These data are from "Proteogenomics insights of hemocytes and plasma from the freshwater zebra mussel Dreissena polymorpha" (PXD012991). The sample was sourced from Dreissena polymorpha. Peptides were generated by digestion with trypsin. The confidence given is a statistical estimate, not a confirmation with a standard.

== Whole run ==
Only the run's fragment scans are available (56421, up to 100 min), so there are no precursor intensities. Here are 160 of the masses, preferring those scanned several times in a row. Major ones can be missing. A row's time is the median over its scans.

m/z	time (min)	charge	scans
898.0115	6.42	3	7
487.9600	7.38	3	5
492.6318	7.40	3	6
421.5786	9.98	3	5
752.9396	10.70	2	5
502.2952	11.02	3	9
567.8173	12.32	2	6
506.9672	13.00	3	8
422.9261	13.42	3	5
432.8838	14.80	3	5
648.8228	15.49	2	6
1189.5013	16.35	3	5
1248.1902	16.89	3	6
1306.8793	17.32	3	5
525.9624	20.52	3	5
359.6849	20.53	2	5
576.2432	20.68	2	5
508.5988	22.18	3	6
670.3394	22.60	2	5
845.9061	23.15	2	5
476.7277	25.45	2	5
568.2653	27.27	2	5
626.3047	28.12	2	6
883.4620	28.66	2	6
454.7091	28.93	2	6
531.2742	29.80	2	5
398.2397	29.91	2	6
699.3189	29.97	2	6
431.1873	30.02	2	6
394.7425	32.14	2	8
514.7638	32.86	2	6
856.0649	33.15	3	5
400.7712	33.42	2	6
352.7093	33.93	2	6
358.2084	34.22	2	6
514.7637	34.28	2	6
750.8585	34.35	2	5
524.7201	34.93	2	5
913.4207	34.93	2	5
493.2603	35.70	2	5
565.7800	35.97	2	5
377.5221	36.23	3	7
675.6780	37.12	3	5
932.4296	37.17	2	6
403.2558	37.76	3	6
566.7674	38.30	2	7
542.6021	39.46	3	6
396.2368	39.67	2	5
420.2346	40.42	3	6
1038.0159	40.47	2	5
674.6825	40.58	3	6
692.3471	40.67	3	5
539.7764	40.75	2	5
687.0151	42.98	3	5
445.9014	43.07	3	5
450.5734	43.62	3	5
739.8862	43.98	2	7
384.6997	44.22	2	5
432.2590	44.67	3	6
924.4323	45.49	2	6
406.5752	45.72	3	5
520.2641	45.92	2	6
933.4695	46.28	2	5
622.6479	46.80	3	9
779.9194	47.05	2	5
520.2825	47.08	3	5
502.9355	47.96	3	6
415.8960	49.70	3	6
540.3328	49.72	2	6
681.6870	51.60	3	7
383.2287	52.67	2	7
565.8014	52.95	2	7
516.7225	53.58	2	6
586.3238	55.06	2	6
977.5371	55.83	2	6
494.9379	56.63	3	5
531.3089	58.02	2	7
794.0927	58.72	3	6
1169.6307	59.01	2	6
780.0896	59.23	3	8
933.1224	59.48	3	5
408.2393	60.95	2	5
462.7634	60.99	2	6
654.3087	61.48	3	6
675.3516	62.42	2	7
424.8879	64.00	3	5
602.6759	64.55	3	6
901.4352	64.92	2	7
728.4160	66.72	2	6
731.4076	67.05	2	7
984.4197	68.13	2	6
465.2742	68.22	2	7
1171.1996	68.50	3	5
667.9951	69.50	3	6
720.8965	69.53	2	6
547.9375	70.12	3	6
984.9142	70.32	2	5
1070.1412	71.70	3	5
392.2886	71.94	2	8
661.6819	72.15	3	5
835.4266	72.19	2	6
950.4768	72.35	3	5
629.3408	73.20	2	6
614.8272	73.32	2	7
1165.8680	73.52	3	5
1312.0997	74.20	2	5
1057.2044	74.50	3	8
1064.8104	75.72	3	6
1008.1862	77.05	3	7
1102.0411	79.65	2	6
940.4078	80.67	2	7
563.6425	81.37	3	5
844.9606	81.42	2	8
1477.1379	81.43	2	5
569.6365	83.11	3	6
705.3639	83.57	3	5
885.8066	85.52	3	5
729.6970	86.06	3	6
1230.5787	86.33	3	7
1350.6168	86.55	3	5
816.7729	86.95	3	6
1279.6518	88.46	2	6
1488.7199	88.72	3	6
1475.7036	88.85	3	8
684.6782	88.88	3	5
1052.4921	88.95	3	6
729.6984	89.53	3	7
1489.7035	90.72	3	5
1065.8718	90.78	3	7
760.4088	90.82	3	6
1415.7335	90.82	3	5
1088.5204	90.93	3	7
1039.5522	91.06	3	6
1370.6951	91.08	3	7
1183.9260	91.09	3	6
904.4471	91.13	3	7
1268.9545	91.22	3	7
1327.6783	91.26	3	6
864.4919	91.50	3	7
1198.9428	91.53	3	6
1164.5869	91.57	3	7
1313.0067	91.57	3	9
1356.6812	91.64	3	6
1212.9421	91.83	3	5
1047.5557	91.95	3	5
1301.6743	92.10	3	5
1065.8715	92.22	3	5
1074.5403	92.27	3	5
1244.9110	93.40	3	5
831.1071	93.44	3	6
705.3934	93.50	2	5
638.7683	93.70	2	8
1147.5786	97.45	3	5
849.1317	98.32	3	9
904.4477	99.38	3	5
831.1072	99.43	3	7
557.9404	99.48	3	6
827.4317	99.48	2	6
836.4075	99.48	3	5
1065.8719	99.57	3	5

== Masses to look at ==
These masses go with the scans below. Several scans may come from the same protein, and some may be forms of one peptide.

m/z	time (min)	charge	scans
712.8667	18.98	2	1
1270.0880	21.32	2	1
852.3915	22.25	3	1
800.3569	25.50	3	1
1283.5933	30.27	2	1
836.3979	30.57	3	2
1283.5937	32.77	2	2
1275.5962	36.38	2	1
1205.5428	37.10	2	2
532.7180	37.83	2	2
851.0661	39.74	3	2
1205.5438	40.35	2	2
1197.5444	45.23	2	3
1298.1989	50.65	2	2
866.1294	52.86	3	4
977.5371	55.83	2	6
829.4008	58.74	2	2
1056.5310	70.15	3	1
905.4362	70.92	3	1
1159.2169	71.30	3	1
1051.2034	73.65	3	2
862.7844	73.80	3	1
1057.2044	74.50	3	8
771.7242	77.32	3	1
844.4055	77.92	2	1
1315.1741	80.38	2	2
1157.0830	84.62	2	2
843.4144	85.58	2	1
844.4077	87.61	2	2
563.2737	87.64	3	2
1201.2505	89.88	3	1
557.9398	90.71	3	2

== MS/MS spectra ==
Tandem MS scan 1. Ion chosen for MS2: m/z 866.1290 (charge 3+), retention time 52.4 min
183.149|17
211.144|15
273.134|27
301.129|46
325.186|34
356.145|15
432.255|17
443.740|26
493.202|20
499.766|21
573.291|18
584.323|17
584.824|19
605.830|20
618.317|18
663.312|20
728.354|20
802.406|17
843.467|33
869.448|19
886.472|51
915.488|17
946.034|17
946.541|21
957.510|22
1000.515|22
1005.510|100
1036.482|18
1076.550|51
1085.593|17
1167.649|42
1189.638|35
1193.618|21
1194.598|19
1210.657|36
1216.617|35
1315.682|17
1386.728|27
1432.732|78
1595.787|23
Candidate: not identified

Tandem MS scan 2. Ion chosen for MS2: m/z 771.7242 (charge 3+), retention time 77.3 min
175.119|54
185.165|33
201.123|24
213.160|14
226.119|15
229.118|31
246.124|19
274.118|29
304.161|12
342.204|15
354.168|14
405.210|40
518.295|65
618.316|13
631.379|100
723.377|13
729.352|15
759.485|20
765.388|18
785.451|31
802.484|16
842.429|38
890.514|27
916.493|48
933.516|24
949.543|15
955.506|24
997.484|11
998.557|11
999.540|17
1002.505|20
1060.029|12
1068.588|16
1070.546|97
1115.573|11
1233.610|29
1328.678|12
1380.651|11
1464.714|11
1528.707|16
Candidate: LDLAGRDLTDYM(ox)MK(carb)ILTER (probable)
Peaks accounted for:
| m/z | ion |
|---|---|
| 175.119 | y1 |
| 201.123 | a2 |
| 229.118 | b2 |
| 304.161 | y2 |
| 342.204 | b3 |
| 405.210 | y3 |
| 518.295 | y4 |
| 631.379 | y5 |
| 723.377 | b7-H2O |
| 785.451 | y6-NH3 |
| 802.484 | y6 |
| 916.493 | y7-NH3 |
| 933.516 | y7 |
| 1070.546 | b10 |
| 1233.610 | b11 |
| 1380.651 | b12 |

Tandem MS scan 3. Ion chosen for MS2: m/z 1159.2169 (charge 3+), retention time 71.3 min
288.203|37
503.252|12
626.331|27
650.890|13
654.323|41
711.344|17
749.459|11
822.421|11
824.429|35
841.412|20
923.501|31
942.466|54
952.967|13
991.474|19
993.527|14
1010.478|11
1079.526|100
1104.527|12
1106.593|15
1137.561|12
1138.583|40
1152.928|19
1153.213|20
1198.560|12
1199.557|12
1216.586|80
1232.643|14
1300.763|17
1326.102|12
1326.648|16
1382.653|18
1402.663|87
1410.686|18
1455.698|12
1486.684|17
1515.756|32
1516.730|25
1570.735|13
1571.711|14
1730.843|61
Candidate: YPIEHGIVTNW(ox)DDM(ox)EKIWHHTFYNELR (outside chance); else YPIEH(ox)GIVTNWDDM(ox)EKIWHHTFYNELR (outside chance)
Peaks accounted for, taking the likeliest candidate:
| m/z | ion |
|---|---|
| 288.203 | y2 |
| 503.252 | b4 |
| 822.421 | y12 2+ |
| 841.412 | y6 |
| 942.466 | y7 |
| 1079.526 | y8 |
| 1153.213 | parent-H2O 3+ |
| 1199.557 | y9-NH3 |
| 1216.586 | y9 |
| 1326.648 | b11 |
| 1402.663 | y10 |
| 1515.756 | y11 |

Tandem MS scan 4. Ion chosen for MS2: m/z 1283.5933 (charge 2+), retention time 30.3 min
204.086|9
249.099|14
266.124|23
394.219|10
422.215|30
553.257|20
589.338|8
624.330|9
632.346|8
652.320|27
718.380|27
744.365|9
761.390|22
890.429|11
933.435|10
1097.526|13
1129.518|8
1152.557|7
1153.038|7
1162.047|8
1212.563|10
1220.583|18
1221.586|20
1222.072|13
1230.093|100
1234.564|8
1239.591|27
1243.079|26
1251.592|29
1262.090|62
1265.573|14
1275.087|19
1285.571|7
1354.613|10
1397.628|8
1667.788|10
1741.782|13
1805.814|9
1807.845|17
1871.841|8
Candidate: HQGVMVGM(ox)GQK(carb)DSYVGDEAQSKR (outside chance)
Peaks accounted for:
| m/z | ion |
|---|---|
| 249.099 | b2-NH3 |
| 266.124 | b2 |
| 394.219 | a4 |
| 422.215 | b4 |
| 553.257 | b5 |
| 589.338 | y5 |
| 624.330 | a6 |
| 652.320 | b6 |
| 718.380 | y6 |
| 890.429 | y8 |
| 1152.557 | y10 |
| 1212.563 | b11 |
| 1221.586 | y11-H2O |
| 1239.591 | y11 |
| 1251.592 | parent-CH4SO 2+ |
| 1275.087 | parent-NH3 2+ |
| 1354.613 | y12 |

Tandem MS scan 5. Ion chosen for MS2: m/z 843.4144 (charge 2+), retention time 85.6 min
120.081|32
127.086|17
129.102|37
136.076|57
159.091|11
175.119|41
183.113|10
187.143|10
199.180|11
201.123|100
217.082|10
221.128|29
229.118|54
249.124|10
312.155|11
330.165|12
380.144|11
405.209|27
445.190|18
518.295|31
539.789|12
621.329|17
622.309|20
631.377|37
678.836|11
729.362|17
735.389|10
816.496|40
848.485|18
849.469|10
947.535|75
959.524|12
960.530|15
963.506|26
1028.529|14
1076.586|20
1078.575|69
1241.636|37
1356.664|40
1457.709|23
Relative to scan 2, this peptide measures about 627.34 Da lighter. Recurring here: scan 2's y1, y3, y4 and y5.
Candidate: DLTDYMMK(cam)ILTER (favoured)
Peaks accounted for:
| m/z | ion |
|---|---|
| 136.076 | immonium Y |
| 175.119 | y1 |
| 201.123 | a2 |
| 217.082 | int. TD |
| 229.118 | b2 |
| 312.155 | b3-H2O |
| 330.165 | b3 |
| 380.144 | int. TDY |
| 405.209 | y3 |
| 445.190 | b4 |
| 518.295 | y4 |
| 539.789 | y8 2+ |
| 621.329 | y9 2+ |
| 631.377 | y5 |
| 678.836 | y10 2+ |
| 729.362 | y11 2+ |
| 816.496 | y6 |
| 947.535 | y7 |
| 1078.575 | y8 |
| 1241.636 | y9 |
| 1356.664 | y10 |
| 1457.709 | y11 |

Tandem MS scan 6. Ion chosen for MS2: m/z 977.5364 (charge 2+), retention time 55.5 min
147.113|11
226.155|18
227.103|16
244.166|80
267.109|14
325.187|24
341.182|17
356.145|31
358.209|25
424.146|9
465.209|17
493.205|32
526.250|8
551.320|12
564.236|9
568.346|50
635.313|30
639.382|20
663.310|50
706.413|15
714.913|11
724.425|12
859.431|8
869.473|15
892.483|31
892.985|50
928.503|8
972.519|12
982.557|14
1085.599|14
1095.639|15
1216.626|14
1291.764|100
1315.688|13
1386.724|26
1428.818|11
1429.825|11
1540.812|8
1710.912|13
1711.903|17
Candidate: VAPEEHPVLLTEAPLNPK (secure)
Peaks accounted for:
| m/z | ion |
|---|---|
| 147.113 | y1 |
| 226.155 | y2-H2O |
| 227.103 | int. PE |
| 244.166 | y2 |
| 267.109 | int. EH |
| 325.187 | int. PLN |
| 341.182 | y3-NH3 |
| 356.145 | int. PEE |
| 358.209 | y3 |
| 493.205 | int. PEEH |
| 526.250 | b5 |
| 551.320 | y5-NH3 |
| 568.346 | y5 |
| 635.313 | a6 |
| 639.382 | y6 |
| 663.310 | b6 |
| 714.913 | y13 2+ |
| 859.431 | b8 |
| 869.473 | y8 |
| 892.483 | y16 2+ |
| 892.985 | y16 2+ isotope |
| 972.519 | b9 |
| 982.557 | y9 |
| 1085.599 | b10 |
| 1095.639 | y10 |
| 1291.764 | y12 |
| 1315.688 | b12 |
| 1386.724 | b13 |
| 1428.818 | y13 |
| 1429.825 | y13 isotope |
| 1710.912 | b16 |
| 1711.903 | b16 isotope |

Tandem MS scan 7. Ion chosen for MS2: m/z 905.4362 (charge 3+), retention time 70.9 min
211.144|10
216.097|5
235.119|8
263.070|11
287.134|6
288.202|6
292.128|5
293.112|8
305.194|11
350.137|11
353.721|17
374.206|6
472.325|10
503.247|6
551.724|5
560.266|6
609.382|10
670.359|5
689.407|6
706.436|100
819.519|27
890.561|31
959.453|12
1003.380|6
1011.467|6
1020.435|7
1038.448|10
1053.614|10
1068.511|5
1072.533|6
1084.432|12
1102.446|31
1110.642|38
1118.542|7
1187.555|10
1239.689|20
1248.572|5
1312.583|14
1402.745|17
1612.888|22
Candidate: M(ox)DSGDGVSHTVPIYEGYALPHAILR (probable)
Peaks accounted for:
| m/z | ion |
|---|---|
| 211.144 | int. PI |
| 235.119 | int. PH |
| 263.070 | b2 |
| 288.202 | y2 |
| 292.128 | int. GYA |
| 293.112 | int. YE |
| 305.194 | y5 2+ |
| 350.137 | int. YEG |
| 353.721 | y6 2+ |
| 374.206 | int. PIY |
| 472.325 | y4 |
| 503.247 | int. PIYE |
| 551.724 | b11 2+ |
| 609.382 | y5 |
| 689.407 | y6-NH3 |
| 706.436 | y6 |
| 819.519 | y7 |
| 890.561 | y8 |
| 1003.380 | b10 |
| 1038.448 | b11-CH4SO |
| 1053.614 | y9 |
| 1084.432 | b11-H2O |
| 1102.446 | b11 |
| 1110.642 | y10 |
| 1239.689 | y11 |
| 1312.583 | b13 |
| 1402.745 | y12 |
| 1612.888 | y14 |

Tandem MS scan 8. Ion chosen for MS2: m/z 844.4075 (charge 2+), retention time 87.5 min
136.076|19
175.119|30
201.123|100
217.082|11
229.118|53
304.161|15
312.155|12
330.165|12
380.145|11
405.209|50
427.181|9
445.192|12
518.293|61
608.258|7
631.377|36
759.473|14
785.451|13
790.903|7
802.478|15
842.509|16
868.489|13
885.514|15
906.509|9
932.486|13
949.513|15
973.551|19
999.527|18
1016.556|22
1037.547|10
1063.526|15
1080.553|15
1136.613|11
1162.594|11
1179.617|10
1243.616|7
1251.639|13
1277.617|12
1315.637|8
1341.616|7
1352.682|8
Relative to scan 2, this peptide measures about 625.35 Da lighter. Shared peaks include that scan's y1, y2, y3, y4, y5 and y6. Moved by the same mass: that scan's b10 to 445.192 (b4 here), b11 to 608.258 (b5 here).
Candidate: DLTDYMM(ox)K(carb)ILTER (probable)
Peaks accounted for:
| m/z | ion |
|---|---|
| 136.076 | immonium Y |
| 175.119 | y1 |
| 201.123 | a2 |
| 217.082 | int. TD |
| 229.118 | b2 |
| 304.161 | y2 |
| 312.155 | b3-H2O |
| 330.165 | b3 |
| 380.145 | int. TDY |
| 405.209 | y3 |
| 427.181 | b4-H2O |
| 445.192 | b4 |
| 518.293 | y4 |
| 608.258 | b5 |
| 631.377 | y5 |
| 785.451 | y6-NH3 |
| 802.478 | y6 |
| 885.514 | y7-CH4SO |
| 932.486 | y7-NH3 |
| 949.513 | y7 |
| 1016.556 | y8-CH4SO |
| 1063.526 | y8-NH3 |
| 1080.553 | y8 |
| 1179.617 | y9-CH4SO |
| 1243.616 | y9 |
| 1341.616 | y10-NH3 |

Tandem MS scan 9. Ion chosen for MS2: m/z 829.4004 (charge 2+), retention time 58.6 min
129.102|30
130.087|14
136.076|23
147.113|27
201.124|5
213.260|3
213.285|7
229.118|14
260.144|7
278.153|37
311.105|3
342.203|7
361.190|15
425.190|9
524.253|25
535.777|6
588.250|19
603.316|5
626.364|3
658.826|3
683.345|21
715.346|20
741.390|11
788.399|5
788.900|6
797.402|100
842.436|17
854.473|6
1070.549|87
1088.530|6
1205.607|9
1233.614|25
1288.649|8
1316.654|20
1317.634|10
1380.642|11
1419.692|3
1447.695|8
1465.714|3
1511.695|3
Against scan 2, the neutral mass is about 655.36 Da lighter. Shared peaks include that scan's b2, b3, b10, b11 and b12. Shifted by that mass: that scan's y7 to 278.153 (y2 here).
Candidate: LDLAGRDLTDYM(ox)MK (secure)
Peaks accounted for:
| m/z | ion |
|---|---|
| 129.102 | y1-H2O |
| 130.087 | y1-NH3 |
| 136.076 | immonium Y |
| 147.113 | y1 |
| 201.124 | a2 |
| 229.118 | b2 |
| 260.144 | y2-H2O |
| 278.153 | y2 |
| 311.105 | int. YM(ox) |
| 342.203 | b3 |
| 361.190 | y3-CH4SO |
| 425.190 | y3 |
| 524.253 | y4-CH4SO |
| 535.777 | b10 2+ |
| 588.250 | y4 |
| 626.364 | b6 |
| 683.345 | y12-CH4SO 2+ |
| 715.346 | y12 2+ |
| 741.390 | b7 |
| 797.402 | parent-CH4SO 2+ |
| 854.473 | b8 |
| 1070.549 | b10 |
| 1233.614 | b11 |
| 1316.654 | b12-CH4SO |
| 1380.642 | b12 |
| 1447.695 | b13-CH4SO |
| 1511.695 | b13 |

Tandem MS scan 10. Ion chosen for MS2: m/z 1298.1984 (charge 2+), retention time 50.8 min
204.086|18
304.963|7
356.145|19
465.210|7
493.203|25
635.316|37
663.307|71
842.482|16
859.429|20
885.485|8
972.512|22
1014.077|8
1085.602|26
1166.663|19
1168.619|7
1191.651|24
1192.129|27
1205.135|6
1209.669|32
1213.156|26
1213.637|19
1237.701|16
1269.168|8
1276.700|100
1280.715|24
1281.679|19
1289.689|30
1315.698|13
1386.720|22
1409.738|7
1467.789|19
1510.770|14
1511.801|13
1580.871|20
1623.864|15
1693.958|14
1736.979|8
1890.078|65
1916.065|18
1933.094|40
Candidate: VAPEEHPVLLTEAPLNPK(carb)ANREK (uncertain)
Peaks accounted for:
| m/z | ion |
|---|---|
| 356.145 | int. PEE |
| 493.203 | int. PEEH |
| 635.316 | a6 |
| 663.307 | b6 |
| 859.429 | b8 |
| 885.485 | y7 |
| 972.512 | b9 |
| 1085.602 | b10 |
| 1168.619 | b11-H2O |
| 1191.651 | y10-H2O |
| 1209.669 | y10 |
| 1213.156 | y21 2+ |
| 1280.715 | y11 |
| 1289.689 | parent-NH3 2+ |
| 1315.698 | b12 |
| 1386.720 | b13 |
| 1409.738 | y12 |
| 1510.770 | y13 |
| 1623.864 | y14 |
| 1736.979 | y15 |
| 1916.065 | y17-NH3 |
| 1933.094 | y17 |

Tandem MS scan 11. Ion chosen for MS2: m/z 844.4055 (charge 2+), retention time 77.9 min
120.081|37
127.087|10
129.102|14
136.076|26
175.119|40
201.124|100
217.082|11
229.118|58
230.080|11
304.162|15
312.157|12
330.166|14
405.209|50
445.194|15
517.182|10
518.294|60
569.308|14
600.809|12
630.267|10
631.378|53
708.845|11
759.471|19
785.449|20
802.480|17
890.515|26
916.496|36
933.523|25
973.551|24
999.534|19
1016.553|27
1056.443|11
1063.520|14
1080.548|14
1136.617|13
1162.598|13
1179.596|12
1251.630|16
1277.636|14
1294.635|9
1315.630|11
The same precursor as scan 8, but 10 min earlier. A modification may sit on another residue here, which would move the fragments between the two sites. The peaks in common include that scan's b4, y1, y2, y3, y4, y5, y6 and y8.
Candidate: DLTDYM(ox)MK(carb)ILTER (probable)
Peaks accounted for:
| m/z | ion |
|---|---|
| 136.076 | immonium Y |
| 175.119 | y1 |
| 201.124 | a2 |
| 217.082 | int. TD |
| 229.118 | b2 |
| 304.162 | y2 |
| 312.157 | b3-H2O |
| 330.166 | b3 |
| 405.209 | y3 |
| 445.194 | b4 |
| 518.294 | y4 |
| 631.378 | y5 |
| 785.449 | y6-NH3 |
| 802.480 | y6 |
| 916.496 | y7-NH3 |
| 933.523 | y7 |
| 1016.553 | y8-CH4SO |
| 1063.520 | y8-NH3 |
| 1080.548 | y8 |

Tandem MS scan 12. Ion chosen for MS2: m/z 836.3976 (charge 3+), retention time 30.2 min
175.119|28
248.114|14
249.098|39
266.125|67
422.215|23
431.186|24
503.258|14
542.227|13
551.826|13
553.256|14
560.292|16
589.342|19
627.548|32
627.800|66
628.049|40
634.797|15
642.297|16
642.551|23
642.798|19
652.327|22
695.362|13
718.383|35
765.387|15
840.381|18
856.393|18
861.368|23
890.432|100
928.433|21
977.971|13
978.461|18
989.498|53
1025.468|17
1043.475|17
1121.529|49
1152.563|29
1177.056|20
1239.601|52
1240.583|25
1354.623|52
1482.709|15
Candidate: HQGVMVGMGQKDSYVGDEAQSKR (secure)
Peaks accounted for:
| m/z | ion |
|---|---|
| 175.119 | y1 |
| 248.114 | b2-H2O |
| 249.098 | b2-NH3 |
| 266.125 | b2 |
| 422.215 | b4 |
| 553.256 | b5 |
| 589.342 | y5 |
| 634.797 | b12 2+ |
| 652.327 | b6 |
| 718.383 | y6 |
| 840.381 | b8 |
| 890.432 | y8 |
| 928.433 | y17 2+ |
| 977.971 | y18 2+ |
| 989.498 | y9 |
| 1025.468 | b10 |
| 1043.475 | y19 2+ |
| 1121.529 | y21 2+ |
| 1152.563 | y10 |
| 1177.056 | y22-NH3 2+ |
| 1239.601 | y11 |
| 1354.623 | y12 |
| 1482.709 | y13 |

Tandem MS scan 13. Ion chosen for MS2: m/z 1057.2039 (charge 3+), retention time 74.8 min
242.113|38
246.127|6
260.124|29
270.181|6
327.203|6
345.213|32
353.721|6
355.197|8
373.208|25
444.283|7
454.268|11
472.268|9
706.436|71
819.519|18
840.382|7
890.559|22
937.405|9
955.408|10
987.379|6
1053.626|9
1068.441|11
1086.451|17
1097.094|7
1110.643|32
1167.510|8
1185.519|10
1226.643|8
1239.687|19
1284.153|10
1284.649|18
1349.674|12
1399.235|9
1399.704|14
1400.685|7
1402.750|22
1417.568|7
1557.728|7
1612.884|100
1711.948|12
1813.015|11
Against scan 7, the neutral mass is about 455.30 Da heavier. Recurring here: scan 7's y6 2+, y7, y8, y9, y10, y11, y12 and y14. Shifted by that mass: that scan's b11 to 1557.728 (b16 here).
Candidate: TTGIVMDSGDGVSHTVPIYEGYALPHAILR (secure)
Peaks accounted for:
| m/z | ion |
|---|---|
| 242.113 | b3-H2O |
| 260.124 | b3 |
| 270.181 | int. GIV |
| 345.213 | y6-NH3 2+ |
| 353.721 | y6 2+ |
| 355.197 | b4-H2O |
| 373.208 | b4 |
| 444.283 | a5 |
| 454.268 | b5-H2O |
| 472.268 | b5 |
| 706.436 | y6 |
| 819.519 | y7 |
| 890.559 | y8 |
| 1053.626 | y9 |
| 1097.094 | y20 2+ |
| 1110.643 | y10 |
| 1226.643 | y23 2+ |
| 1239.687 | y11 |
| 1284.153 | y24 2+ |
| 1284.649 | y24 2+ isotope |
| 1349.674 | y25 2+ |
| 1402.750 | y12 |
| 1557.728 | b16 |
| 1612.884 | y14 |
| 1711.948 | y15 |
| 1813.015 | y16 |

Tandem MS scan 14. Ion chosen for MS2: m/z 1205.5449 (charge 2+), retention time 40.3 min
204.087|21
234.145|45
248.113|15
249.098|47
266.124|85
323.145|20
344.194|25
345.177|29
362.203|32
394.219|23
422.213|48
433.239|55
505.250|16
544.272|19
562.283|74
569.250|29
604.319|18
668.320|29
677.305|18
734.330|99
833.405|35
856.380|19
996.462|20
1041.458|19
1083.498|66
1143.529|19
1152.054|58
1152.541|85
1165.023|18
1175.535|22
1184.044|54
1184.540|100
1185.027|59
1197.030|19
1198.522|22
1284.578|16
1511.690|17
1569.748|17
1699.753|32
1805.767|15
Candidate: HQGVM(ox)VGMGQK(carb)DSYVGDEAQSK (probable)
Peaks accounted for:
| m/z | ion |
|---|---|
| 234.145 | y2 |
| 248.113 | b2-H2O |
| 249.098 | b2-NH3 |
| 266.124 | b2 |
| 323.145 | b3 |
| 344.194 | y3-H2O |
| 345.177 | y3-NH3 |
| 362.203 | y3 |
| 394.219 | a4 |
| 422.213 | b4 |
| 433.239 | y4 |
| 505.250 | b5-CH4SO |
| 544.272 | y5-H2O |
| 562.283 | y5 |
| 569.250 | b5 |
| 604.319 | b6-CH4SO |
| 668.320 | b6 |
| 677.305 | y6 |
| 734.330 | y7 |
| 833.405 | y8 |
| 856.380 | b8 |
| 996.462 | y9 |
| 1041.458 | b10 |
| 1083.498 | y10 |
| 1197.030 | parent-NH3 2+ |
| 1198.522 | y11 |

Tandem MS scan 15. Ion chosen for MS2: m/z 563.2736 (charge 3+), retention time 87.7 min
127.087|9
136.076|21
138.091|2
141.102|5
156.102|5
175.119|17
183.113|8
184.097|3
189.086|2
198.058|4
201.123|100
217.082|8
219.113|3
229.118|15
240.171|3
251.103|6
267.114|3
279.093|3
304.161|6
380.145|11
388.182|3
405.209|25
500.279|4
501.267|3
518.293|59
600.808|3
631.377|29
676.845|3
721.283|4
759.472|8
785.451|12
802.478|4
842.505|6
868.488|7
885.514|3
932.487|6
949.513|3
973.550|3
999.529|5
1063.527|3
The same neutral mass as scan 8, in a different charge state and at about the same time. Recurring here: scan 8's b2, y1, y2, y3, y4, y5, y6 and y7.
Candidate: DLTDYMM(ox)K(carb)ILTER (probable)
Peaks accounted for:
| m/z | ion |
|---|---|
| 136.076 | immonium Y |
| 175.119 | y1 |
| 189.086 | int. TD-CO |
| 201.123 | a2 |
| 217.082 | int. TD |
| 229.118 | b2 |
| 304.161 | y2 |
| 380.145 | int. TDY |
| 388.182 | y3-NH3 |
| 405.209 | y3 |
| 500.279 | y4-H2O |
| 501.267 | y4-NH3 |
| 518.293 | y4 |
| 631.377 | y5 |
| 721.283 | b6-H2O |
| 785.451 | y6-NH3 |
| 802.478 | y6 |
| 885.514 | y7-CH4SO |
| 932.487 | y7-NH3 |
| 949.513 | y7 |
| 1063.527 | y8-NH3 |

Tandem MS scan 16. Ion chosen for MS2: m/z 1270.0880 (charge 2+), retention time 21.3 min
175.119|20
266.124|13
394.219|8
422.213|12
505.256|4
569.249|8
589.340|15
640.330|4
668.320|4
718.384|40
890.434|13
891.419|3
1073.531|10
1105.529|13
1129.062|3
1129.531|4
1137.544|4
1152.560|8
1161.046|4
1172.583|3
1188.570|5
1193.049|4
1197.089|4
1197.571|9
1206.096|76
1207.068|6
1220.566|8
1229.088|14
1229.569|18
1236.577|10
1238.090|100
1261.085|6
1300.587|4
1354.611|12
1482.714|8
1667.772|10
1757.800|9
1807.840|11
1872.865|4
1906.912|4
Relative to scan 12, the neutral mass is about 31.99 Da heavier. Shared peaks include that scan's b4, y1, y5, y6, y8, y10, y12 and y13.
Candidate: HQGVM(ox)VGM(ox)GQKDSYVGDEAQSKR (secure)
Peaks accounted for:
| m/z | ion |
|---|---|
| 175.119 | y1 |
| 266.124 | b2 |
| 394.219 | a4 |
| 422.213 | b4 |
| 569.249 | b5 |
| 589.340 | y5 |
| 668.320 | b6 |
| 718.384 | y6 |
| 890.434 | y8 |
| 1152.560 | y10 |
| 1193.049 | y22-NH3 2+ |
| 1236.577 | b12-CH4SO |
| 1238.090 | parent-CH4SO 2+ |
| 1261.085 | parent-H2O 2+ |
| 1300.587 | b12 |
| 1354.611 | y12 |
| 1482.714 | y13 |
| 1906.912 | y18-CH4SO |

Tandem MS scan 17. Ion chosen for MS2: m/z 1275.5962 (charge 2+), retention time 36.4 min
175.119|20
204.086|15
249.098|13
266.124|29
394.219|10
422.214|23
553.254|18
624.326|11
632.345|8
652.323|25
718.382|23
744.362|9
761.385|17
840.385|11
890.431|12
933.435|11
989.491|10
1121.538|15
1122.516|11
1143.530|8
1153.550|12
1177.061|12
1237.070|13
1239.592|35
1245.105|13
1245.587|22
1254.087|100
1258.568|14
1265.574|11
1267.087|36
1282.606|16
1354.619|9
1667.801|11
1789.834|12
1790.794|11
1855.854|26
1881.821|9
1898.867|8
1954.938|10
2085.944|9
Against scan 12, this peptide measures about 43.01 Da heavier. The peaks in common include scan 12's b6, b8, y1, y6, y8, y9, y11 and y12.
Candidate: HQGVMVGMGQK(carb)DSYVGDEAQSKR (favoured); else HQGVMVGMGQKDSYVGDEAQSK(carb)R (outside chance)
Peaks accounted for, taking the likeliest candidate:
| m/z | ion |
|---|---|
| 175.119 | y1 |
| 249.098 | b2-NH3 |
| 266.124 | b2 |
| 394.219 | a4 |
| 422.214 | b4 |
| 553.254 | b5 |
| 624.326 | a6 |
| 652.323 | b6 |
| 718.382 | y6 |
| 840.385 | b8 |
| 890.431 | y8 |
| 989.491 | y9 |
| 1239.592 | y11 |
| 1267.087 | parent-NH3 2+ |
| 1354.619 | y12 |
| 1881.821 | y17-NH3 |
| 1898.867 | y17 |

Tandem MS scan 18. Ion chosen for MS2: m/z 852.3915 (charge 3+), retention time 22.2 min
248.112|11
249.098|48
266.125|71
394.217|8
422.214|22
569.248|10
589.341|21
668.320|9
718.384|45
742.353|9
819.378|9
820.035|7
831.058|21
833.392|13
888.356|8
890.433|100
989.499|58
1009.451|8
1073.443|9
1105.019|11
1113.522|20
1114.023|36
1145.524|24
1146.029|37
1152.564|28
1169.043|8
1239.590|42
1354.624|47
Relative to scan 16, this peptide measures about 15.99 Da heavier. Shared peaks include scan 16's b4, b5, b6, y5, y6, y8, y10 and y12.
Candidate: HQGVM(ox)VGM(diox)GQKDSYVGDEAQSKR (probable)
Peaks accounted for:
| m/z | ion |
|---|---|
| 248.112 | b2-H2O |
| 249.098 | b2-NH3 |
| 266.125 | b2 |
| 394.217 | a4 |
| 422.214 | b4 |
| 569.248 | b5 |
| 589.341 | y5 |
| 668.320 | b6 |
| 718.384 | y6 |
| 831.058 | parent-CH4SO 3+ |
| 890.433 | y8 |
| 989.499 | y9 |
| 1009.451 | b10-CH4SO |
| 1073.443 | b10 |
| 1113.522 | y21-CH4SO 2+ |
| 1114.023 | y21-CH4SO 2+ isotope |
| 1145.524 | y21 2+ |
| 1146.029 | y21 2+ isotope |
| 1152.564 | y10 |
| 1239.590 | y11 |
| 1354.624 | y12 |

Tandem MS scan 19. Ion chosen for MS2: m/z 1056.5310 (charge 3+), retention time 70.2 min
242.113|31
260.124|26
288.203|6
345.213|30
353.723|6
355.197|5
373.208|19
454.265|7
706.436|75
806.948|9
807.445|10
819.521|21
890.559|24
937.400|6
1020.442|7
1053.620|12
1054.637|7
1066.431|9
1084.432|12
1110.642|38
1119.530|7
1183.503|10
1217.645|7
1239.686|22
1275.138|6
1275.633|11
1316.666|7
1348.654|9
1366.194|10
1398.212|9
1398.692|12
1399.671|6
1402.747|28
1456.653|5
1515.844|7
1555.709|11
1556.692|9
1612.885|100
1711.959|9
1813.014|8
Candidate: TTGIVM(ox)DSGD(-h2o)GVSHTVPIYEGYALPHAILR (outside chance); else TTGIVM(ox)DSGDGVS(-h2o)HTVPIYEGYALPHAILR (outside chance); else TTGIVM(ox)DS(-h2o)GDGVSHTVPIYEGYALPHAILR (outside chance); else TTGIVM(ox)D(-h2o)SGDGVSHTVPIYEGYALPHAILR (outside chance)
Peaks accounted for, taking the likeliest candidate:
| m/z | ion |
|---|---|
| 242.113 | b3-H2O |
| 260.124 | b3 |
| 288.203 | y2 |
| 345.213 | y6-NH3 2+ |
| 353.723 | y6 2+ |
| 355.197 | b4-H2O |
| 373.208 | b4 |
| 454.265 | b5-H2O |
| 706.436 | y6 |
| 806.948 | y14 2+ |
| 807.445 | y14 2+ isotope |
| 819.521 | y7 |
| 890.559 | y8 |
| 1053.620 | y9 |
| 1110.642 | y10 |
| 1217.645 | y23 2+ |
| 1239.686 | y11 |
| 1275.138 | y24 2+ |
| 1275.633 | y24 2+ isotope |
| 1348.654 | b26 2+ |
| 1366.194 | y26-CH4SO 2+ |
| 1398.212 | y26 2+ |
| 1402.747 | y12 |
| 1456.653 | b15 |
| 1515.844 | y13 |
| 1555.709 | b16 |
| 1612.885 | y14 |
| 1711.959 | y15 |
| 1813.014 | y16 |

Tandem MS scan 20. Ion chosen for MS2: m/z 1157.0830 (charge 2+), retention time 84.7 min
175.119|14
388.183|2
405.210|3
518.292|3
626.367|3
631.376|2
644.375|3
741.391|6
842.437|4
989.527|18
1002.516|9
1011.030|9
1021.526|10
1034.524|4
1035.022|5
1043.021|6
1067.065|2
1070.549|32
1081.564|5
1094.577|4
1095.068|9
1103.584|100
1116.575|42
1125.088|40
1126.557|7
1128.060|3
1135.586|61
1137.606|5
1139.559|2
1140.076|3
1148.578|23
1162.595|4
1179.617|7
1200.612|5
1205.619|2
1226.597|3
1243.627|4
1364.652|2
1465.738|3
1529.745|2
The same neutral mass as scan 2, at another charge, but 7 min later. A modification may sit on another residue here, which would move the fragments between the two sites. Recurring here: scan 2's b10, y1, y3, y4 and y5.
Candidate: LDLAGRDLTDYMM(ox)K(carb)ILTER (probable); else LDLAGRDLTDYM(ox)MK(carb)ILTER (outside chance)
Peaks accounted for, taking the likeliest candidate:
| m/z | ion |
|---|---|
| 175.119 | y1 |
| 388.183 | y3-NH3 |
| 405.210 | y3 |
| 518.292 | y4 |
| 626.367 | b6 |
| 631.376 | y5 |
| 741.391 | b7 |
| 1011.030 | y17-CH4SO 2+ |
| 1034.524 | y17-NH3 2+ |
| 1035.022 | y17-NH3 2+ isotope |
| 1043.021 | y17 2+ |
| 1070.549 | b10 |
| 1125.088 | parent-CH4SO 2+ |
| 1148.578 | parent-NH3 2+ |
| 1179.617 | y9-CH4SO |
| 1226.597 | y9-NH3 |
| 1243.627 | y9 |
| 1364.652 | b12 |

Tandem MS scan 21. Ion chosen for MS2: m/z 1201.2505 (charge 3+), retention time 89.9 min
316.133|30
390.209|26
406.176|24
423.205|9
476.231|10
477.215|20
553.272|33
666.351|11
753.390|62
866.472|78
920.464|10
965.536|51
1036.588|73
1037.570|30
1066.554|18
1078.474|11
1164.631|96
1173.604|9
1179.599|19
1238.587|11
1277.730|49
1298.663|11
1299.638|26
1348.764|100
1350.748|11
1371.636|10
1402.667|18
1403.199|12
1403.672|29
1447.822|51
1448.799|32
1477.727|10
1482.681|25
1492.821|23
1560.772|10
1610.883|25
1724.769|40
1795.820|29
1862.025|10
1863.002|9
Candidate: EKM(ox)TQIM(ox)FETFNC(cam)PAMYVAIQAVLSLYASGR (uncertain); else EKMTQIM(ox)FETFNC(cam)PAM(ox)YVAIQAVLSLYASGR (outside chance); else EKM(ox)TQIMFETFNC(cam)PAM(ox)YVAIQAVLSLYASGR (outside chance)
Peaks accounted for, taking the likeliest candidate:
| m/z | ion |
|---|---|
| 390.209 | y4 |
| 553.272 | y5 |
| 666.351 | y6 |
| 753.390 | y7 |
| 866.472 | y8 |
| 965.536 | y9 |
| 1036.588 | y10 |
| 1164.631 | y11 |
| 1277.730 | y12 |
| 1348.764 | y13 |
| 1447.822 | y14 |
| 1610.883 | y15 |

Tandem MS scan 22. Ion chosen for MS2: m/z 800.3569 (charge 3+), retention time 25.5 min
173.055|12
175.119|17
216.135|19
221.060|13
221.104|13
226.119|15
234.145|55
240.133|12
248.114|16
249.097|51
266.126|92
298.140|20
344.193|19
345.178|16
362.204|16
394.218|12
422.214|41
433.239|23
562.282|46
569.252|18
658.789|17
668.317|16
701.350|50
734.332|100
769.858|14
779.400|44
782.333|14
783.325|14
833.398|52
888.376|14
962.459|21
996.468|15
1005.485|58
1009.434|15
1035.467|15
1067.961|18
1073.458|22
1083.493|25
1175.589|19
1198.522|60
Relative to scan 18, the neutral mass is about 156.10 Da lighter. Shared peaks include scan 18's b2, b4, b5, b6 and b10. Shifted by that mass: that scan's y5 to 433.239 (y4 here), y6 to 562.282 (y5 here), y8 to 734.332 (y7 here), y9 to 833.398 (y8 here), y10 to 996.468 (y9 here).
Candidate: HQGVM(ox)VGM(diox)GQKDSYVGDEAQSK (probable)
Peaks accounted for:
| m/z | ion |
|---|---|
| 173.055 | int. GD |
| 216.135 | y2-H2O |
| 221.060 | int. GM(diox) |
| 234.145 | y2 |
| 248.114 | b2-H2O |
| 249.097 | b2-NH3 |
| 266.126 | b2 |
| 344.193 | y3-H2O |
| 345.178 | y3-NH3 |
| 362.204 | y3 |
| 394.218 | a4 |
| 422.214 | b4 |
| 433.239 | y4 |
| 562.282 | y5 |
| 569.252 | b5 |
| 658.789 | b12 2+ |
| 668.317 | b6 |
| 734.332 | y7 |
| 833.398 | y8 |
| 888.376 | b8 |
| 996.468 | y9 |
| 1073.458 | b10 |
| 1083.493 | y10 |
| 1198.522 | y11 |

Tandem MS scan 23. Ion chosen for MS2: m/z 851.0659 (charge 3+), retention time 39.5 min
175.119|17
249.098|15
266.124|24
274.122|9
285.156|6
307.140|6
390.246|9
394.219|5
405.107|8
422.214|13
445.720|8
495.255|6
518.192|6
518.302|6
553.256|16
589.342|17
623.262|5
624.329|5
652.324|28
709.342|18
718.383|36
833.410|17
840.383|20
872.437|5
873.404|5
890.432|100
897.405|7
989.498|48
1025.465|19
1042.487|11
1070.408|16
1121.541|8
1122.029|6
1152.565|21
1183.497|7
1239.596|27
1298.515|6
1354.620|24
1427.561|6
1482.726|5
Candidate: not identified

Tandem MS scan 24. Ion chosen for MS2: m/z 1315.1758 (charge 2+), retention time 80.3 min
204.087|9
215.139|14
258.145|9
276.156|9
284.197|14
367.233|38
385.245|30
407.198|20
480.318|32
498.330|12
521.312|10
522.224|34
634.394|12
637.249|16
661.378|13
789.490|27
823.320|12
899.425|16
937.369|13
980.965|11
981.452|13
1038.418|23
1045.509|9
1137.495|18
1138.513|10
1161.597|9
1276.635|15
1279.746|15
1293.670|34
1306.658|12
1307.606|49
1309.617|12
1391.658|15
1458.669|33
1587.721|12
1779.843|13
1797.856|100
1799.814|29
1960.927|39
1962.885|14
Candidate: GILTLKYPIEH(cam)GIVTNWDDMEK (favoured); else GILTLKYPIE(cam)HGIVTNWDDMEK (outside chance)
Peaks accounted for, taking the likeliest candidate:
| m/z | ion |
|---|---|
| 215.139 | int. LT |
| 258.145 | y2-H2O |
| 276.156 | y2 |
| 284.197 | b3 |
| 367.233 | b4-H2O |
| 385.245 | b4 |
| 407.198 | y3 |
| 480.318 | b5-H2O |
| 498.330 | b5 |
| 522.224 | y4 |
| 637.249 | y5 |
| 789.490 | b7 |
| 823.320 | y6 |
| 937.369 | y7 |
| 1038.418 | y8 |
| 1137.495 | y9 |
| 1306.658 | parent-NH3 2+ |
| 1307.606 | y11 |

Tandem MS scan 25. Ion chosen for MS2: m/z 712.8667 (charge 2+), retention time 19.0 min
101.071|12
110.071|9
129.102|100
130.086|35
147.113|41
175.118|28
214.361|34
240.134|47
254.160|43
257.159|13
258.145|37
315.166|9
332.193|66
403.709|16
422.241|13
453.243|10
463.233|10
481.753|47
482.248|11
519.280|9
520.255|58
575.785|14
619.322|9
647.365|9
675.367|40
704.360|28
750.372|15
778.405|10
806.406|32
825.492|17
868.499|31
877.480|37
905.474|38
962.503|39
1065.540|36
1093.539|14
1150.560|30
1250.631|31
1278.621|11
Candidate: PRHQGVMVGMGQK (secure)
Peaks accounted for:
| m/z | ion |
|---|---|
| 101.071 | immonium Q |
| 110.071 | immonium H |
| 129.102 | y1-H2O |
| 130.086 | y1-NH3 |
| 147.113 | y1 |
| 254.160 | b2 |
| 257.159 | y2-H2O |
| 258.145 | y2-NH3 |
| 315.166 | y3-NH3 |
| 332.193 | y3 |
| 403.709 | b7 2+ |
| 453.243 | b8 2+ |
| 463.233 | y4 |
| 481.753 | b9 2+ |
| 519.280 | b4 |
| 520.255 | y5 |
| 575.785 | b11 2+ |
| 619.322 | y6 |
| 675.367 | b6 |
| 704.360 | parent-NH3 2+ |
| 750.372 | y7 |
| 806.406 | b7 |
| 877.480 | a8 |
| 905.474 | b8 |
| 962.503 | b9 |
| 1065.540 | a10 |
| 1093.539 | b10 |
| 1150.560 | b11 |
| 1250.631 | a12 |
| 1278.621 | b12 |

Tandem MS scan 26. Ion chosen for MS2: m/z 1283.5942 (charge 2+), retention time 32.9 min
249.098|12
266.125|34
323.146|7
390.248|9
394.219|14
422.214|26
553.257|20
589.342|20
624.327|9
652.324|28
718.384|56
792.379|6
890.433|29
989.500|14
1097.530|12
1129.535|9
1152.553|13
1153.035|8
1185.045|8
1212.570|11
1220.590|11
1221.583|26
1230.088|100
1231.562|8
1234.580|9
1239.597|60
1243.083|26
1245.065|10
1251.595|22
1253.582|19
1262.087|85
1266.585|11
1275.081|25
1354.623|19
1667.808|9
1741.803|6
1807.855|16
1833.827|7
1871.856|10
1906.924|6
Against scan 16, this peptide measures about 27.01 Da heavier. The peaks in common include that scan's b2, b4, y5, y6, y8 and y12.
Candidate: HQGVMVGM(ox)GQK(carb)DSYVGDEAQSKR (probable)
Peaks accounted for:
| m/z | ion |
|---|---|
| 249.098 | b2-NH3 |
| 266.125 | b2 |
| 323.146 | b3 |
| 390.248 | y3 |
| 394.219 | a4 |
| 422.214 | b4 |
| 553.257 | b5 |
| 589.342 | y5 |
| 624.327 | a6 |
| 652.324 | b6 |
| 718.384 | y6 |
| 792.379 | b8-CH4SO |
| 890.433 | y8 |
| 989.500 | y9 |
| 1212.570 | b11 |
| 1221.583 | y11-H2O |
| 1239.597 | y11 |
| 1251.595 | parent-CH4SO 2+ |
| 1275.081 | parent-NH3 2+ |
| 1354.623 | y12 |

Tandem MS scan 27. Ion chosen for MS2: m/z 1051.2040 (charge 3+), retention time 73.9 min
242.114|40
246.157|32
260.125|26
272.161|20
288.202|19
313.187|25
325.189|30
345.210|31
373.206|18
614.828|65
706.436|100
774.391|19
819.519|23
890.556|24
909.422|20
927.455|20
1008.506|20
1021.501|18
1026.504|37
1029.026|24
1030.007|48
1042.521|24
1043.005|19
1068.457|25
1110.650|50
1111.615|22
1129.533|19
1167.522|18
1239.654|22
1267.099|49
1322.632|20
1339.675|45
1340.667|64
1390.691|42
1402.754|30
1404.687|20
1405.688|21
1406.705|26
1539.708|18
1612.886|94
Candidate: TTGIVMD(-h2o)SGDGVSHTVPIYEGYALPHAILR (outside chance); else TTGIVMDSGD(-h2o)GVSHTVPIYEGYALPHAILR (outside chance); else TTGIVMDSGDGVSHT(-h2o)VPIYEGYALPHAILR (outside chance); else TTGIVMDSGDGVS(-h2o)HTVPIYEGYALPHAILR (outside chance)
Peaks accounted for, taking the likeliest candidate:
| m/z | ion |
|---|---|
| 242.114 | b3-H2O |
| 260.125 | b3 |
| 272.161 | int. TGI |
| 288.202 | y2 |
| 345.210 | y6-NH3 2+ |
| 373.206 | b4 |
| 706.436 | y6 |
| 819.519 | y7 |
| 890.556 | y8 |
| 1110.650 | y10 |
| 1340.667 | y25 2+ |
| 1402.754 | y12 |
| 1539.708 | b16 |
| 1612.886 | y14 |

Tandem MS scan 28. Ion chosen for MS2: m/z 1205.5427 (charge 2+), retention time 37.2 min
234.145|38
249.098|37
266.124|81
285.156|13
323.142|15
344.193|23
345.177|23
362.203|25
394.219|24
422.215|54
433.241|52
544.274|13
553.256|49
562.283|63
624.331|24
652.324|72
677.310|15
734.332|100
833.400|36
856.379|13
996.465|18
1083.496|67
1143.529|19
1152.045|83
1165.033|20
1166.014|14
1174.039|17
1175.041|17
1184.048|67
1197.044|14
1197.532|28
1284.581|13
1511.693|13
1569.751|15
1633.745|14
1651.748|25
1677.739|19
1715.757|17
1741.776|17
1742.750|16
The same precursor as scan 14, but 3 min earlier. A modification may sit on another residue here, which would move the fragments between the two sites. Shared peaks include scan 14's y3, y4, y5, y6, y7, y8, y9 and y10.
Candidate: HQGVMVGM(ox)GQK(carb)DSYVGDEAQSK (probable)
Peaks accounted for:
| m/z | ion |
|---|---|
| 234.145 | y2 |
| 249.098 | b2-NH3 |
| 266.124 | b2 |
| 285.156 | int. QGV |
| 344.193 | y3-H2O |
| 345.177 | y3-NH3 |
| 362.203 | y3 |
| 394.219 | a4 |
| 422.215 | b4 |
| 433.241 | y4 |
| 544.274 | y5-H2O |
| 553.256 | b5 |
| 562.283 | y5 |
| 624.331 | a6 |
| 652.324 | b6 |
| 677.310 | y6 |
| 734.332 | y7 |
| 833.400 | y8 |
| 856.379 | b8 |
| 996.465 | y9 |
| 1083.496 | y10 |
| 1715.757 | b16-H2O |

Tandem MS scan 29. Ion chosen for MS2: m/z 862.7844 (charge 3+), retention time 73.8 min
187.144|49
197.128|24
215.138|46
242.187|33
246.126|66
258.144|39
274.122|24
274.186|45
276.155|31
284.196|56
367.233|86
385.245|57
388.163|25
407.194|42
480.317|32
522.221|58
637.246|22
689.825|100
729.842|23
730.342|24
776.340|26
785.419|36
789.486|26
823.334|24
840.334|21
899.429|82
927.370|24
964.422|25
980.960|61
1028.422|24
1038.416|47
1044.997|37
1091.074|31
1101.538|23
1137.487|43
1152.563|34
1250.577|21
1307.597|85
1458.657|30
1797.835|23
Candidate: not identified

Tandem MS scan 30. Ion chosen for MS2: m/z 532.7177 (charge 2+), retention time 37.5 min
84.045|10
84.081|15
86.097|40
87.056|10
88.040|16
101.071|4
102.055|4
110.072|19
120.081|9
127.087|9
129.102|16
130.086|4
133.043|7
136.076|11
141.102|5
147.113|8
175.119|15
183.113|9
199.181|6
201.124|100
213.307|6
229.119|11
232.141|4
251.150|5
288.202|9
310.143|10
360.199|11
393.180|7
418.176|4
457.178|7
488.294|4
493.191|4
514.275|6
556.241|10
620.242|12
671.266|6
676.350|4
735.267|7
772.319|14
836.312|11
Relative to scan 11, the neutral mass is about 623.38 Da lighter. Shared peaks include scan 11's b2. Shifted by that mass: that scan's y7 to 310.143 (y2 here), y8 to 457.178 (y3 here).
Candidate: DLTDYM(ox)M(diox)K (probable)
Peaks accounted for:
| m/z | ion |
|---|---|
| 84.081 | immonium K-NH3 |
| 86.097 | immonium L/I |
| 88.040 | a1 |
| 129.102 | y1-H2O |
| 130.086 | y1-NH3 |
| 136.076 | immonium Y |
| 147.113 | y1 |
| 201.124 | a2 |
| 229.119 | b2 |
| 310.143 | y2 |
| 393.180 | y3-CH4SO |
| 457.178 | y3 |
| 556.241 | y4-CH4SO |
| 620.242 | y4 |
| 671.266 | y5-CH4SO |
| 735.267 | y5 |
| 772.319 | y6-CH4SO |
| 836.312 | y6 |

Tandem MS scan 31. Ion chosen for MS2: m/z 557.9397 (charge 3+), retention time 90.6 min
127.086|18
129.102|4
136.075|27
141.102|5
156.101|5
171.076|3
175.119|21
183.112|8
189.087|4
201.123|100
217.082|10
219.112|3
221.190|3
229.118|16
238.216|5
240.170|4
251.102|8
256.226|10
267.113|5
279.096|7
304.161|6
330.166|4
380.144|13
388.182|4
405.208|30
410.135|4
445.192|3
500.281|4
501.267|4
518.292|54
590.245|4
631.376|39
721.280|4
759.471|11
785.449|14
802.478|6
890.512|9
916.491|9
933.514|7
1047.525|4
Against scan 11, the neutral mass is about 16.00 Da lighter. Shared peaks include that scan's b4, y1, y2, y3, y4, y5, y6 and y7.
Candidate: DLTDYMMK(carb)ILTER (probable)
Peaks accounted for:
| m/z | ion |
|---|---|
| 136.075 | immonium Y |
| 175.119 | y1 |
| 189.087 | int. TD-CO |
| 201.123 | a2 |
| 217.082 | int. TD |
| 229.118 | b2 |
| 251.102 | int. DY-CO |
| 279.096 | int. DY |
| 304.161 | y2 |
| 330.166 | b3 |
| 380.144 | int. TDY |
| 388.182 | y3-NH3 |
| 405.208 | y3 |
| 410.135 | int. DYM |
| 445.192 | b4 |
| 500.281 | y4-H2O |
| 501.267 | y4-NH3 |
| 518.292 | y4 |
| 590.245 | b5-H2O |
| 631.376 | y5 |
| 721.280 | b6-H2O |
| 785.449 | y6-NH3 |
| 802.478 | y6 |
| 916.491 | y7-NH3 |
| 933.514 | y7 |
| 1047.525 | y8-NH3 |

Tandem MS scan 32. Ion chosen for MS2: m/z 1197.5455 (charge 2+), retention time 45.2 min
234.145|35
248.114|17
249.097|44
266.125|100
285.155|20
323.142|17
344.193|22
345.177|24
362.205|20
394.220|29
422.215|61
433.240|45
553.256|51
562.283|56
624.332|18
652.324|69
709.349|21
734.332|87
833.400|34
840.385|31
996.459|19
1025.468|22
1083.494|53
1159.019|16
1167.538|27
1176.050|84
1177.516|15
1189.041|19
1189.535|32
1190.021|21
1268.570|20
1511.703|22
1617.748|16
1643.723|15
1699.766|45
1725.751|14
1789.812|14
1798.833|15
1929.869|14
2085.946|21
Compared with scan 28, the neutral mass is about 15.99 Da lighter. Shared peaks include scan 28's y2, y3, y4, y5, y7, y8, y9 and y10. Moved by the same mass: scan 28's b8 to 840.385.
Candidate: HQGVMVGMGQK(carb)DSYVGDEAQSK (probable)
Peaks accounted for:
| m/z | ion |
|---|---|
| 234.145 | y2 |
| 248.114 | b2-H2O |
| 249.097 | b2-NH3 |
| 266.125 | b2 |
| 285.155 | int. QGV |
| 344.193 | y3-H2O |
| 345.177 | y3-NH3 |
| 362.205 | y3 |
| 394.220 | a4 |
| 422.215 | b4 |
| 433.240 | y4 |
| 553.256 | b5 |
| 562.283 | y5 |
| 624.332 | a6 |
| 652.324 | b6 |
| 709.349 | b7 |
| 734.332 | y7 |
| 833.400 | y8 |
| 840.385 | b8 |
| 996.459 | y9 |
| 1025.468 | b10 |
| 1083.494 | y10 |
| 1189.041 | parent-NH3 2+ |
| 1189.535 | parent-NH3 2+ isotope |
| 1643.723 | b15-NH3 |
| 1699.766 | b16-H2O |
| 1725.751 | y16-NH3 |

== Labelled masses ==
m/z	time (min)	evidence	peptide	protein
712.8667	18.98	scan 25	PRHQGVMVGMGQK	Actin (A0A9D4QYS5)
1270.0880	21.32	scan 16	HQGVM(ox)VGM(ox)GQKDSYVGDEAQSKR	Actin (A0A9D4QYS5)
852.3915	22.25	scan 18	HQGVM(ox)VGM(diox)GQKDSYVGDEAQSKR	Actin (A0A9D4QYS5)
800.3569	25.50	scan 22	HQGVM(ox)VGM(diox)GQKDSYVGDEAQSK	Actin (A0A9D4QYS5)
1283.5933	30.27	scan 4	HQGVMVGM(ox)GQK(carb)DSYVGDEAQSKR (only a guess)	Actin (A0A9D4QYS5), if the peptide is right
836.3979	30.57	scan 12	HQGVMVGMGQKDSYVGDEAQSKR	Actin (A0A9D4QYS5)
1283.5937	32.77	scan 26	HQGVMVGM(ox)GQK(carb)DSYVGDEAQSKR	Actin (A0A9D4QYS5)
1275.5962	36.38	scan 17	HQGVMVGMGQK(carb)DSYVGDEAQSKR (uncertain)	Actin (A0A9D4QYS5), if the peptide is right
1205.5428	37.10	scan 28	HQGVMVGM(ox)GQK(carb)DSYVGDEAQSK	Actin (A0A9D4QYS5)
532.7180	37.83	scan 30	DLTDYM(ox)M(diox)K	Actin (A0A9D4QYS5)
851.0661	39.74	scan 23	not assigned	-
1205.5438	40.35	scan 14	HQGVM(ox)VGMGQK(carb)DSYVGDEAQSK	Actin (A0A9D4QYS5)
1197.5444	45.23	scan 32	HQGVMVGMGQK(carb)DSYVGDEAQSK	Actin (A0A9D4QYS5)
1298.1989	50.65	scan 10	VAPEEHPVLLTEAPLNPK(carb)ANREK (only a guess)	Actin (A0A9D4QYS5), if the peptide is right
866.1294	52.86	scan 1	not assigned	-
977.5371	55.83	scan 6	VAPEEHPVLLTEAPLNPK	Actin (A0A9D4QYS5)
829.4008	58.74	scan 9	LDLAGRDLTDYM(ox)MK	Actin (A0A9D4QYS5)
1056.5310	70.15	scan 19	TTGIVM(ox)DSGD(-h2o)GVSHTVPIYEGYALPHAILR (only a guess)	Actin (A0A9D4QYS5), if the peptide is right
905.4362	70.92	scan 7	M(ox)DSGDGVSHTVPIYEGYALPHAILR	Actin (A0A9D4QYS5)
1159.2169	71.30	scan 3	YPIEHGIVTNW(ox)DDM(ox)EKIWHHTFYNELR (only a guess)	Actin (A0A9D4QYS5), if the peptide is right
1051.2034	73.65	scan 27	TTGIVMD(-h2o)SGDGVSHTVPIYEGYALPHAILR (only a guess)	Actin (A0A9D4QYS5), if the peptide is right
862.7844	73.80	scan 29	not assigned	-
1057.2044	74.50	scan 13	TTGIVMDSGDGVSHTVPIYEGYALPHAILR	Actin (A0A9D4QYS5)
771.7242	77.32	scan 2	LDLAGRDLTDYM(ox)MK(carb)ILTER	Actin (A0A9D4QYS5)
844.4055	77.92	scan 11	DLTDYM(ox)MK(carb)ILTER	Actin (A0A9D4QYS5)
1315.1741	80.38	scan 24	GILTLKYPIEH(cam)GIVTNWDDMEK (uncertain)	Actin (A0A9D4QYS5), if the peptide is right
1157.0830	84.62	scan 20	LDLAGRDLTDYMM(ox)K(carb)ILTER (site uncertain)	Actin (A0A9D4QYS5)
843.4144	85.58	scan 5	DLTDYMMK(cam)ILTER (uncertain)	Actin (A0A9D4QYS5), if the peptide is right
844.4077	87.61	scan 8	DLTDYMM(ox)K(carb)ILTER	Actin (A0A9D4QYS5)
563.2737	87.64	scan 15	DLTDYMM(ox)K(carb)ILTER	Actin (A0A9D4QYS5)
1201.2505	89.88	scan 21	EKM(ox)TQIM(ox)FETFNC(cam)PAMYVAIQAVLSLYASGR (site uncertain)	Actin (A0A9D4QYS5)
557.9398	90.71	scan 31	DLTDYMMK(carb)ILTER	Actin (A0A9D4QYS5)

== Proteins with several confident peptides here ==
- Scans 2, 6, 7, 8, 9, 11, 12, 13, 14, 15, 16, 18, 20, 21, 22, 25, 26, 28, 30, 31 and 32: 11 peptides of Actin (DPMN_090958, A0A9D4QYS5). These scans cover residues 39-63, 97-114 and 118-197 of its 376 residues. Scans 3, 4, 5, 10, 17, 19, 24 and 27 may belong here too.